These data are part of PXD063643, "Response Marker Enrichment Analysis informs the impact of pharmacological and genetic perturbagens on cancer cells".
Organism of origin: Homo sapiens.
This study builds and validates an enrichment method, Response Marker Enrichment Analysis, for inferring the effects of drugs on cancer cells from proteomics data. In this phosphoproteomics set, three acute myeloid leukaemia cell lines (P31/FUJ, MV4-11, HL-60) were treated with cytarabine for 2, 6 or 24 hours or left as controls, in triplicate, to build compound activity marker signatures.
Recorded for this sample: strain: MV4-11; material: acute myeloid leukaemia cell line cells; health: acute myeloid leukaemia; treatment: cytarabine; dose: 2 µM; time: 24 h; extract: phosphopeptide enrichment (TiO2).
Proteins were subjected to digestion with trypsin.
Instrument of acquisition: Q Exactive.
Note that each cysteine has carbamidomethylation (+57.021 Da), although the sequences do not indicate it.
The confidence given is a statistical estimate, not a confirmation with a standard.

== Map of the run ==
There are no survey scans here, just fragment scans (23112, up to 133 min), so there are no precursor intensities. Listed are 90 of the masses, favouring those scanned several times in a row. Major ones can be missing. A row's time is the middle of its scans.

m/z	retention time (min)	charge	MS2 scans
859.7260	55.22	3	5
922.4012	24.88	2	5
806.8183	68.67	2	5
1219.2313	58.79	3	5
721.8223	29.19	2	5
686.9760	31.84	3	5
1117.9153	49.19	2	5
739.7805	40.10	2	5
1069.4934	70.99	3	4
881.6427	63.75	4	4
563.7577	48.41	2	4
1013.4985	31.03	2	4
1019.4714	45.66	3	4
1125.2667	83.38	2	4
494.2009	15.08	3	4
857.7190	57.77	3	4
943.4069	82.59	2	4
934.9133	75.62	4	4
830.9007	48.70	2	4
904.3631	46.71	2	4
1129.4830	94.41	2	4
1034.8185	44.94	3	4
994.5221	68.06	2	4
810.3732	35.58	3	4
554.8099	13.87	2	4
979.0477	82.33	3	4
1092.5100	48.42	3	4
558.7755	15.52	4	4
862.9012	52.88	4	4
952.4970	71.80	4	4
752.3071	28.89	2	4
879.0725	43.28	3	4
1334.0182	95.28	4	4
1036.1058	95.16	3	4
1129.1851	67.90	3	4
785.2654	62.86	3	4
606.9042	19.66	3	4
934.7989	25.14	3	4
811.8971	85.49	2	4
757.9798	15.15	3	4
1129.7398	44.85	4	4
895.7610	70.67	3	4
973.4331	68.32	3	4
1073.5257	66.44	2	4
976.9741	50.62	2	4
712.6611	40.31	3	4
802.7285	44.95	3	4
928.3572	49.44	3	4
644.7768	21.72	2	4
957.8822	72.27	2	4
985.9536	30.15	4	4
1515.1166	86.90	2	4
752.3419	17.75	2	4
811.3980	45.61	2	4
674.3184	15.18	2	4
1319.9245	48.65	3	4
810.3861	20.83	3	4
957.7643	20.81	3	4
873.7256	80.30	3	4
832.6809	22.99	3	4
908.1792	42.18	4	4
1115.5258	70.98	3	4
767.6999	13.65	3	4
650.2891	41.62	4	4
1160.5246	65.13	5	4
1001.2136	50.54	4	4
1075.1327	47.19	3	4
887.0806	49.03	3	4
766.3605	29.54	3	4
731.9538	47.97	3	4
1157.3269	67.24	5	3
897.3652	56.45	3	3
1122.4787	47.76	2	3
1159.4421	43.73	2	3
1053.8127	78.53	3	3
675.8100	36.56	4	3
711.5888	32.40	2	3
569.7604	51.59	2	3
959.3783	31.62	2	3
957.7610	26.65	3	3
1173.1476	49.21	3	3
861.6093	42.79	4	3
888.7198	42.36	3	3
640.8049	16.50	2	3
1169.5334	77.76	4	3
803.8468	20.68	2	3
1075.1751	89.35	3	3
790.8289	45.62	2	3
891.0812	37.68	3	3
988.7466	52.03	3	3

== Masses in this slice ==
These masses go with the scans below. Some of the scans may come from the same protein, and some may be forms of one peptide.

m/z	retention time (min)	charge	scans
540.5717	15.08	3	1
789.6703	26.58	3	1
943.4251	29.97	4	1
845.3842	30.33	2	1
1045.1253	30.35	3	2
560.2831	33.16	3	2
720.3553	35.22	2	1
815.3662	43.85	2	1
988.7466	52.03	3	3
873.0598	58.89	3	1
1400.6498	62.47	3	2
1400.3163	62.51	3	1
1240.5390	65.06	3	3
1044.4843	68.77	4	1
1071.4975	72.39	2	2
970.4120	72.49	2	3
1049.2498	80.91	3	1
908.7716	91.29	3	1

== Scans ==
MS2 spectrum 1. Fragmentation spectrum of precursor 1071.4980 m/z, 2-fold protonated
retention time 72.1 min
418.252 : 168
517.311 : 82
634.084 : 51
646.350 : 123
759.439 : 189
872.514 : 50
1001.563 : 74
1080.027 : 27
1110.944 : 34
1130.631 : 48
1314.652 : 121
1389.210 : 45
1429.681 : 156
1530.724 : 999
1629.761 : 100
Possible peptides:
#1 SVDLVTDS(ph)DEEILEVATAR, very likely
Fragment annotation:
- 517.311: y5
- 646.350: y6
- 759.439: y7
- 872.514: y8
- 1001.563: y9
- 1314.652: y12-H3PO4
- 1429.681: y13-H3PO4
- 1530.724: y14-H3PO4

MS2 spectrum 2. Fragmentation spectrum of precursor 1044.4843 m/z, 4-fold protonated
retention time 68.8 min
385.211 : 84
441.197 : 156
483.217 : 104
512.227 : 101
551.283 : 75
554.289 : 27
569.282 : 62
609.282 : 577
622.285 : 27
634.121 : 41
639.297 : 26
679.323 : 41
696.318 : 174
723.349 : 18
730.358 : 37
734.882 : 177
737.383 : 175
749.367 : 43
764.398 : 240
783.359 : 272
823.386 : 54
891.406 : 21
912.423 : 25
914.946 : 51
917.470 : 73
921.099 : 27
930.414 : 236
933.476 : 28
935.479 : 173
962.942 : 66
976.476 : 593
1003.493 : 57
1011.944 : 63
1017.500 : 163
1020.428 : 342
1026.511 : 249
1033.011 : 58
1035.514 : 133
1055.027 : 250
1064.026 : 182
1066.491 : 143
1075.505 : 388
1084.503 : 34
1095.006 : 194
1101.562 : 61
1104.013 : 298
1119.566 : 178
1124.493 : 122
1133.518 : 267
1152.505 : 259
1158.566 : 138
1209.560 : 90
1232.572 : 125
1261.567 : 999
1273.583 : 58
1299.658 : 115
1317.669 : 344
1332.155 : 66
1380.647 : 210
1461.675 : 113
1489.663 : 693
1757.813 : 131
Possible peptides:
#1 LAEAPSPAPTPSPTPVEDLGPQTSTS(ph)PGRLS(ph)PDFAEELR, toss-up
#2 LAEAPSPAPTPSPTPVEDLGPQTS(ph)TSPGRLS(ph)PDFAEELR, long shot
#3 LAEAPSPAPTPSPTPVEDLGPQTST(ph)SPGRLS(ph)PDFAEELR, long shot
These differ only in where the modification sits.
Fragment annotation, assuming the first:
- 385.211: b4
- 441.197: internal PVED
- 551.283: b6-H2O
- 569.282: b6
- 639.297: internal PTPVED
- 734.882: y13-H3PO4++
- 737.383: b8
- 764.398: y6
- 912.423: y16-H3PO4++
- 917.470: b10-H2O
- 935.479: b10
- 962.942: y17-H3PO4++
- 976.476: y8
- 1011.944: y17++
- 1075.505: y19-H3PO4++
- 1101.562: b12-H2O
- 1104.013: y20-H3PO4++
- 1119.566: b12
- 1124.493: y19++
- 1158.566: y10-H3PO4
- 1209.560: y21++
- 1299.658: b14-H2O
- 1317.669: b14
- 1380.647: y25-H3PO4++

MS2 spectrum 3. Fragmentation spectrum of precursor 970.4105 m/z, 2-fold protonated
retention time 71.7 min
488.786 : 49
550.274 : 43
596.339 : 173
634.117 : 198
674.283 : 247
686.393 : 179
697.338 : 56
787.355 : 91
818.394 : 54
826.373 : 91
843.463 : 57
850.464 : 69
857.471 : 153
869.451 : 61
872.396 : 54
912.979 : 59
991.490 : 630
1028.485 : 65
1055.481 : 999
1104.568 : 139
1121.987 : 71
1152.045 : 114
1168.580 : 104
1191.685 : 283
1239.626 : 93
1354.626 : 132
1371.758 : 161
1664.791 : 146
Possible peptides:
#1 MLS(ph)SSDAITQEFM(ox)DLR, toss-up
#2 MLSSS(ph)DAITQEFM(ox)DLR, long shot
#3 MLSS(ph)SDAITQEFM(ox)DLR, long shot
These differ only in where the modification sits.
Fragment annotation, assuming the first:
- 550.274: y4
- 674.283: b7-H3PO4
- 697.338: y5
- 787.355: b8-H3PO4
- 826.373: y6
- 991.490: y8-CH4SO
- 1055.481: y8
- 1104.568: y9-CH4SO
- 1168.580: y9
- 1239.626: y10
- 1354.626: y11

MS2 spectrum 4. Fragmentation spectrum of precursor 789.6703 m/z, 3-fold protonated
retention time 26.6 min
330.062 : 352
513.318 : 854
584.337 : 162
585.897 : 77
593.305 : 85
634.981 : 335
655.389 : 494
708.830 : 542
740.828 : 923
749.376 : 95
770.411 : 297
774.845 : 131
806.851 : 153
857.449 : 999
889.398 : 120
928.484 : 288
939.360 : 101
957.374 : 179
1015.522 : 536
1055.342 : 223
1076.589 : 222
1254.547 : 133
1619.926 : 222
Possible peptides:
#1 S(ph)VSESHTSCPAESASDAAPLQR, long shot
#2 SVS(ph)ESHTSCPAESASDAAPLQR, long shot
#3 SVSES(ph)HTSCPAESASDAAPLQR, long shot
#4 SVSESHT(ph)SCPAESASDAAPLQR, long shot
These differ only in where the modification sits.
Fragment annotation, assuming the first:
- 513.318: y4
- 655.389: y6
- 770.411: y7
- 857.449: y8
- 928.484: y9
- 957.374: b9-H3PO4
- 1015.522: y10
- 1055.342: b9

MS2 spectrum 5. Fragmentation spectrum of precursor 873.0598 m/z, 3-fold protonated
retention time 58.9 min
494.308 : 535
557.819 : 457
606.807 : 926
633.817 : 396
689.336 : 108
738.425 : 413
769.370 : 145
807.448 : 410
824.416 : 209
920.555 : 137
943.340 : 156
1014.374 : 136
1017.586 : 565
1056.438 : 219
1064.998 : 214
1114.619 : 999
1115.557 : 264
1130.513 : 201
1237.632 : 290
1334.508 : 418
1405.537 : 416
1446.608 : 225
Possible peptides:
#1 YDLANQDHMMDAPPLS(ph)PFPHIK, very likely
Fragment annotation:
- 494.308: y4
- 557.819: y10-H3PO4++
- 606.807: y10++
- 633.817: y11-NH3++
- 738.425: y6
- 807.448: y7-H3PO4
- 1017.586: y9-H3PO4
- 1114.619: y10-H3PO4
- 1115.557: y9
- 1334.508: b11
- 1405.537: b12

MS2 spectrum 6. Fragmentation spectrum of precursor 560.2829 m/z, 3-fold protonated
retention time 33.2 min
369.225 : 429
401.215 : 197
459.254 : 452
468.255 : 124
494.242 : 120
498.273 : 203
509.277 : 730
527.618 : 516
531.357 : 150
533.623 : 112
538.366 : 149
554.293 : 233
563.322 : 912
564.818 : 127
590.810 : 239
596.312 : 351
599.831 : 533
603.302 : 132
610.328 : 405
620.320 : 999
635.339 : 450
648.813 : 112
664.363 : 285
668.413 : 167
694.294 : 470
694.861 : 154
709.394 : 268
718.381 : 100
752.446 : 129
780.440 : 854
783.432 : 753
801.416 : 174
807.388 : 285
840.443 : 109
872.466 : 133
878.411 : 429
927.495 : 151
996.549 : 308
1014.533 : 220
Possible peptides:
#1 RLS(ph)EQLAHTPTAFK, very likely
Fragment annotation:
- 401.215: y7++
- 459.254: b8-H3PO4++
- 468.255: b4-H3PO4
- 527.618: prec-H3PO4+++
- 563.322: y5
- 596.312: b5-H3PO4
- 648.813: b11-H2O++
- 664.363: y6
- 694.294: b5
- 709.394: b6-H3PO4
- 780.440: b7-H3PO4
- 801.416: y7
- 807.388: b6
- 872.466: y8
- 878.411: b7

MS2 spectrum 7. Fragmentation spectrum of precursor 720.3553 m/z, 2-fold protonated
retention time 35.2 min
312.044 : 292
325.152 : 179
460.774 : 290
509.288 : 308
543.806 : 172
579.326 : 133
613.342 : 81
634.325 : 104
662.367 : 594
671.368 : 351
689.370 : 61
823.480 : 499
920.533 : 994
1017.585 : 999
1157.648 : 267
Possible peptides:
#1 SPAS(ph)PPPLGGGAPVR, very likely
Fragment annotation:
- 325.152: b4-H3PO4
- 460.774: y10++
- 543.806: y12-H3PO4++
- 579.326: y13-H3PO4++
- 613.342: y7
- 671.368: prec-H3PO4++
- 823.480: y9
- 920.533: y10
- 1017.585: y11
- 1157.648: y13-H3PO4

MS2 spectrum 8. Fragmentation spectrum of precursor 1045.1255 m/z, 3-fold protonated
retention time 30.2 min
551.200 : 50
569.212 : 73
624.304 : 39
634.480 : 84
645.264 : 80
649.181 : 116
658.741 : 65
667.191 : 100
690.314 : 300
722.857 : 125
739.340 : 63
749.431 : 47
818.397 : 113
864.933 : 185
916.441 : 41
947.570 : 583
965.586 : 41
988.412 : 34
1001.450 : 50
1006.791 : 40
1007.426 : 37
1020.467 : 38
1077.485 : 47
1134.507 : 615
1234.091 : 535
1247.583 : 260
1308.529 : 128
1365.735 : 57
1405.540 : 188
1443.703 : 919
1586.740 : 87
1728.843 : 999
Possible peptides:
#1 SHMS(ph)GSPGPGGSNTAPSTPVIGGSDKPGMEEK, toss-up
#2 SHMSGS(ph)PGPGGSNTAPSTPVIGGSDKPGMEEK, long shot
#3 S(ph)HMSGSPGPGGSNTAPSTPVIGGSDKPGMEEK, long shot
These differ only in where the modification sits.
Fragment annotation, assuming the first:
- 551.200: b12-H2O++
- 569.212: b6-H3PO4
- 624.304: y12++
- 649.181: b6-H2O
- 658.741: b14-H2O++
- 667.191: b6
- 690.314: y6
- 818.397: y7
- 864.933: y17++
- 1020.467: y9
- 1077.485: y10
- 1134.507: y11
- 1234.091: y26++
- 1247.583: y12
- 1405.540: b15
- 1443.703: y14
- 1728.843: y17

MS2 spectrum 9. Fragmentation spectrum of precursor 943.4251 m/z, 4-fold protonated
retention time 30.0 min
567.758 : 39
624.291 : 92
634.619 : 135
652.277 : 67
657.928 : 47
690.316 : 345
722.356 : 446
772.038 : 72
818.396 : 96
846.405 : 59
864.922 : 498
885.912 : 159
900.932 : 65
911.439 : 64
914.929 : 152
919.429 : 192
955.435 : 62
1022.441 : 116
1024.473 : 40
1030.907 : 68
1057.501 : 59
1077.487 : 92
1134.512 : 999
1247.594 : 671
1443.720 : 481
Possible peptides:
#1 KTSIKSHMSGS(ph)PGPGGS(ph)NTAPSTPVIGGSDKPGMEEK, long shot
#2 KTSIKS(ph)HMSGS(ph)PGPGGSNTAPSTPVIGGSDKPGMEEK, long shot
#3 KTSIKSHMS(ph)GS(ph)PGPGGSNTAPSTPVIGGSDKPGMEEK, long shot
#4 KTS(ph)IKSHMSGS(ph)PGPGGSNTAPSTPVIGGSDKPGMEEK, long shot
These differ only in where the modification sits.
Fragment annotation, assuming the first:
- 567.758: y11++
- 624.291: y12++
- 657.928: b19+++
- 690.316: y6
- 722.356: y14++
- 818.396: y7
- 864.922: y17++
- 1077.487: y10
- 1134.512: y11
- 1247.594: y12
- 1443.720: y14

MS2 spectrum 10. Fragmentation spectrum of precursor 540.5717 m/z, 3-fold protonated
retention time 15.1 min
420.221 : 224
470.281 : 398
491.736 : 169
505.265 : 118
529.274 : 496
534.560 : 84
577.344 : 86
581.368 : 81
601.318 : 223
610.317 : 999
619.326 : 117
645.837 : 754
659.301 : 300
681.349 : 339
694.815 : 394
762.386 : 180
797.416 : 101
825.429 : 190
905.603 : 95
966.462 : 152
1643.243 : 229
Possible peptides:
#1 CAAPRPPSSS(ph)PEQR, likely
#2 CAAPRPPSS(ph)SPEQR, long shot
#3 CAAPRPPS(ph)SSPEQR, long shot
These differ only in where the modification sits.
Fragment annotation, assuming the first:
- 529.274: y4
- 534.560: prec-H2O+++
- 610.317: y11-H3PO4++
- 645.837: y12-H3PO4++
- 659.301: y11++
- 681.349: y13-H3PO4++
- 694.815: y12++
- 966.462: y9-H3PO4

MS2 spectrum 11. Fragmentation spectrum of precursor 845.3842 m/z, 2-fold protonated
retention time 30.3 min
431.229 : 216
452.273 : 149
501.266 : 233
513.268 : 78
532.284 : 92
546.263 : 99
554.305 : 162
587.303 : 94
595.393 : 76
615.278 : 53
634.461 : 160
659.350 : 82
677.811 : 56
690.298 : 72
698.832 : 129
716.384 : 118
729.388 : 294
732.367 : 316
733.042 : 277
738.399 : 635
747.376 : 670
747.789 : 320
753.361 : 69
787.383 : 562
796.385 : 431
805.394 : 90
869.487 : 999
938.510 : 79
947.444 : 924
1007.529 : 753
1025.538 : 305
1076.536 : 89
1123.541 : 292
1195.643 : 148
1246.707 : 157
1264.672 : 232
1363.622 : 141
Possible peptides:
#1 KTS(ph)AVSS(ph)PLLDQQR, likely
#2 KT(ph)SAVSS(ph)PLLDQQR, long shot
#3 KTS(ph)AVS(ph)SPLLDQQR, long shot
These differ only in where the modification sits.
Fragment annotation, assuming the first:
- 431.229: y3
- 513.268: y9-H3PO4++
- 546.263: y4
- 659.350: y5
- 796.385: prec-H3PO4++
- 869.487: y7
- 938.510: y8-H3PO4
- 1025.538: y9-H3PO4
- 1195.643: y11-H3PO4

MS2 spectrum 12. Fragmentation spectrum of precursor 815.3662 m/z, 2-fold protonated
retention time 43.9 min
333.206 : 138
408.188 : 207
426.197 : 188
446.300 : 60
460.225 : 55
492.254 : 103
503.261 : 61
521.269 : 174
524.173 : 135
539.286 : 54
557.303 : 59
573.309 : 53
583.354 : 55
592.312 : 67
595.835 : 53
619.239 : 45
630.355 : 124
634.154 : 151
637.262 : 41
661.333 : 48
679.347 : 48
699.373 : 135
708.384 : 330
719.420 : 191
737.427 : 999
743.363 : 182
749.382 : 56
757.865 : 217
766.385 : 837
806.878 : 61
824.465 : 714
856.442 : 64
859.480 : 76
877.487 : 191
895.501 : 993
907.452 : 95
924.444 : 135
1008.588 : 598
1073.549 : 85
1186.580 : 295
Possible peptides:
#1 SSS(ph)S(ph)LLASPGHISVK, toss-up
#2 S(ph)SS(ph)SLLASPGHISVK, long shot
#3 SS(ph)S(ph)SLLASPGHISVK, long shot
#4 S(ph)S(ph)SSLLASPGHISVK, long shot
These differ only in where the modification sits.
Fragment annotation, assuming the first:
- 446.300: y4
- 492.254: internal PGHIS
- 524.173: b5-H3PO4
- 583.354: y5
- 637.262: b6-H3PO4
- 679.347: y13-H3PO4++
- 719.420: y7-H2O
- 737.427: y7
- 766.385: prec-H3PO4++
- 824.465: y8
- 877.487: y9-H2O
- 895.501: y9
- 1008.588: y10

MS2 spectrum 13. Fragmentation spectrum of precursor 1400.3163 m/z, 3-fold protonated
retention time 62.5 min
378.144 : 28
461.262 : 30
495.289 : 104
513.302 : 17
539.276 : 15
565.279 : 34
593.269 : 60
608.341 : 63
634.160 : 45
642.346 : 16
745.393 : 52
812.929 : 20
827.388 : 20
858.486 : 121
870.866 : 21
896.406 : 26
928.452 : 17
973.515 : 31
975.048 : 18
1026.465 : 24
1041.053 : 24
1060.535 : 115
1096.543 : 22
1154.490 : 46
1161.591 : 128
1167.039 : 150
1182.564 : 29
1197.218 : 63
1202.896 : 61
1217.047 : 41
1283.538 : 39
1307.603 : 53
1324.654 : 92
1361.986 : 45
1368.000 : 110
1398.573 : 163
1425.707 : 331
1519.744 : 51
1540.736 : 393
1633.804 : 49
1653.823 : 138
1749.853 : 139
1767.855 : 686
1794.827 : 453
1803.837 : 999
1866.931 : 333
Possible peptides:
#1 SKS(ph)PLPPEEEAKDEEEDQTLVNLDTYTSDLHFQVSK, likely
#2 S(ph)KSPLPPEEEAKDEEEDQTLVNLDTYTSDLHFQVSK, long shot
These differ only in where the modification sits.
Fragment annotation, assuming the first:
- 378.144: internal S(ph)PL
- 495.289: b5-H3PO4
- 565.279: a5
- 593.269: b5
- 608.341: y5
- 745.393: y6
- 858.486: y7
- 973.515: y8
- 1060.535: y9
- 1096.543: y19-NH3++
- 1161.591: y10
- 1324.654: y11
- 1425.707: y12
- 1519.744: b14-H3PO4
- 1540.736: y13
- 1653.823: y14
- 1749.853: y15-H2O
- 1767.855: y15
- 1794.827: y31-H2O++
- 1803.837: y31++
- 1866.931: y16

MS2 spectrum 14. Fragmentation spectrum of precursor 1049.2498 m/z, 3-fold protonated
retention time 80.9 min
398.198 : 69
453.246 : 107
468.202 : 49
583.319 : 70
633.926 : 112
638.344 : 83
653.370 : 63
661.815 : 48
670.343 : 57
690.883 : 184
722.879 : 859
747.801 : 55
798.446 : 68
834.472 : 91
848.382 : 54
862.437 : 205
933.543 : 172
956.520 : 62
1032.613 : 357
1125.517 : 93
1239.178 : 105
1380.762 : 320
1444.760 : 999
Possible peptides:
#1 LNDLVLENKLIALGEENATLKAELLS(ph)LK picked at isotope +1, long shot
#2 LNDLVLENKLIALGEENAT(ph)LKAELLSLK picked at isotope +1, long shot
These differ only in where the modification sits.
Fragment annotation, assuming the first:
- 653.370: y5
- 690.883: y12++
- 1239.178: y22++
- 1380.762: y12

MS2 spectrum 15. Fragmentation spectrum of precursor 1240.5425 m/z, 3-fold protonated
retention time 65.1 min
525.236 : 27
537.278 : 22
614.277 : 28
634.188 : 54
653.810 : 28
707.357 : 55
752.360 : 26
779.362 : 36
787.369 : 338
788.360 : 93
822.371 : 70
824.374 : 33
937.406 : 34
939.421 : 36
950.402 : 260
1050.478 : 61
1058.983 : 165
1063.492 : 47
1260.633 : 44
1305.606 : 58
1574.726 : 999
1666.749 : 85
Possible peptides: unknown

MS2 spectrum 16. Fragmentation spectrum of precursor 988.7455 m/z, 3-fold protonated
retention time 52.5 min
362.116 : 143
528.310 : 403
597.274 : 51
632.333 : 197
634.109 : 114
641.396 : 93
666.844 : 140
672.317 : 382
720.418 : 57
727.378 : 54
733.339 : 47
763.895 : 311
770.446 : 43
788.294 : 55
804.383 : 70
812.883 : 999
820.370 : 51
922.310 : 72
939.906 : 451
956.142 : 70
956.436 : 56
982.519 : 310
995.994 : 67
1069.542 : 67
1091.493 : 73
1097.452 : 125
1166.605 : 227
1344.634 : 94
Possible peptides:
#1 MAESPCS(ph)PSGQQPPS(ph)PPSPDELPANVK, toss-up
#2 MAES(ph)PCSPSGQQPPS(ph)PPSPDELPANVK, toss-up
#3 MAESPCSPS(ph)GQQPPS(ph)PPSPDELPANVK, long shot
These differ only in where the modification sits.
Fragment annotation, assuming the first:
- 528.310: y5
- 632.333: y12++
- 641.396: y6
- 666.844: y13-H3PO4++
- 763.895: y15-H3PO4++
- 770.446: y7
- 812.883: y15++
- 982.519: y9
- 1069.542: y10
- 1166.605: y11

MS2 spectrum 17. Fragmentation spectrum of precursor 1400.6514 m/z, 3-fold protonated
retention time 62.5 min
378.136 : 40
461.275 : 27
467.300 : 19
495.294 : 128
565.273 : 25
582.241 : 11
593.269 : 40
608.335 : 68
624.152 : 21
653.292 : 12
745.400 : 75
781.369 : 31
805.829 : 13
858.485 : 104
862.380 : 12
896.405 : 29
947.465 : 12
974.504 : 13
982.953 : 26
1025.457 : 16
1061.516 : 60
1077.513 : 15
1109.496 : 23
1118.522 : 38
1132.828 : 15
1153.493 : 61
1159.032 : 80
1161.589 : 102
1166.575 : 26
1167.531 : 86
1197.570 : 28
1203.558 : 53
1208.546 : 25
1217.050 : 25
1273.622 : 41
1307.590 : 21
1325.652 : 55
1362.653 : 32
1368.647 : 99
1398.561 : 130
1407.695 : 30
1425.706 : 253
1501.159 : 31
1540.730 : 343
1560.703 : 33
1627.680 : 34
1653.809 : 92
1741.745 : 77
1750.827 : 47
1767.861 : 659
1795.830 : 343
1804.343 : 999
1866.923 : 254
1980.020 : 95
Possible peptides:
#1 SKS(ph)PLPPEEEAKDEEEDQTLVNLDTYTSDLHFQVSK picked at isotope +1, toss-up
#2 S(ph)KSPLPPEEEAKDEEEDQTLVNLDTYTSDLHFQVSK picked at isotope +1, long shot
These differ only in where the modification sits.
Fragment annotation, assuming the first:
- 461.275: y4
- 495.294: b5-H3PO4
- 565.273: a5
- 582.241: internal PPEEE
- 593.269: b5
- 608.335: y5
- 745.400: y6
- 858.485: y7
- 1161.589: y10
- 1407.695: y12-H2O
- 1425.706: y12
- 1540.730: y13
- 1653.809: y14
- 1750.827: y15-NH3
- 1767.861: y15
- 1866.923: y16
- 1980.020: y17

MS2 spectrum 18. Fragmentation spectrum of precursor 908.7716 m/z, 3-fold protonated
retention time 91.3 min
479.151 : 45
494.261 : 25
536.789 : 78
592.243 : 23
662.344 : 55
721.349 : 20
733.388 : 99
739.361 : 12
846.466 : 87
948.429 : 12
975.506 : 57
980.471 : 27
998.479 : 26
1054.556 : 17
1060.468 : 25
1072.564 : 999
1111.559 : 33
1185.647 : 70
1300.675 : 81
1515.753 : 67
Possible peptides:
#1 S(ph)PDVISSASTALSQDIPEIASEALSR, very likely
Fragment annotation:
- 479.151: b4
- 494.261: b5-H3PO4
- 536.789: y10++
- 592.243: b5
- 662.344: y6
- 733.388: y7
- 739.361: b8-H3PO4
- 846.466: y8
- 975.506: y9
- 998.479: b11-H3PO4
- 1054.556: y10-H2O
- 1072.564: y10
- 1111.559: b12-H3PO4
- 1185.647: y11
- 1300.675: y12
- 1515.753: y14

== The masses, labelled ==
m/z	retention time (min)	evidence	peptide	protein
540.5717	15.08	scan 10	CAAPRPPSSS(ph)PEQR (site uncertain)	PPP6R3
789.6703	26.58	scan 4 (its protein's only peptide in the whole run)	S(ph)VSESHTSCPAESASDAAPLQR (only a guess)	TBC1D22A, if the peptide is right (rests on one peptide)
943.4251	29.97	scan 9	KTSIKSHMSGS(ph)PGPGGS(ph)NTAPSTPVIGGSDKPGMEEK (only a guess)	ESYT2, if the peptide is right
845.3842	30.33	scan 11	KTS(ph)AVSS(ph)PLLDQQR (site uncertain)	ZC3H13
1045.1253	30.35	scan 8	SHMS(ph)GSPGPGGSNTAPSTPVIGGSDKPGMEEK (site uncertain)	ESYT2
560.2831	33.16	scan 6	RLS(ph)EQLAHTPTAFK	PI4KB
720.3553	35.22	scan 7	SPAS(ph)PPPLGGGAPVR	SCRIB
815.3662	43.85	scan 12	SSS(ph)S(ph)LLASPGHISVK (site uncertain)	ESYT2
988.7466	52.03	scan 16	MAESPCS(ph)PSGQQPPS(ph)PPSPDELPANVK (site uncertain)	SCRIB
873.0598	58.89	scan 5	YDLANQDHMMDAPPLS(ph)PFPHIK	RBL1
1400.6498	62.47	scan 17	SKS(ph)PLPPEEEAKDEEEDQTLVNLDTYTSDLHFQVSK picked at isotope +1 (site uncertain)	HNRNPUL2
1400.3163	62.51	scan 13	SKS(ph)PLPPEEEAKDEEEDQTLVNLDTYTSDLHFQVSK (site uncertain)	HNRNPUL2
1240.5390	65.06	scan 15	no label	-
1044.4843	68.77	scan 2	LAEAPSPAPTPSPTPVEDLGPQTSTS(ph)PGRLS(ph)PDFAEELR (site uncertain)	a variant or close relative of SCRIB
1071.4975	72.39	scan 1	SVDLVTDS(ph)DEEILEVATAR	NFATC2IP
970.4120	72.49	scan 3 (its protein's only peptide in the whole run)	MLS(ph)SSDAITQEFM(ox)DLR (site uncertain)	MACF1 (rests on one peptide)
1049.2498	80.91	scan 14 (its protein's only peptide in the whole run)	LNDLVLENKLIALGEENATLKAELLS(ph)LK picked at isotope +1 (only a guess)	NFIL3, if the peptide is right (rests on one peptide)
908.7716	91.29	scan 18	S(ph)PDVISSASTALSQDIPEIASEALSR	EDC4

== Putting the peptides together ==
- Scans 2, 7 and 16: 3 peptides of Protein scribble homolog (SCRIB, Q14160) or of its close relatives.
- Scans 8 and 12: 2 peptides of Extended synaptotagmin-2 (ESYT2, A0FGR8). These scans cover residues 688-719 and 736-750 of its 921 residues. Scan 9 may belong here too.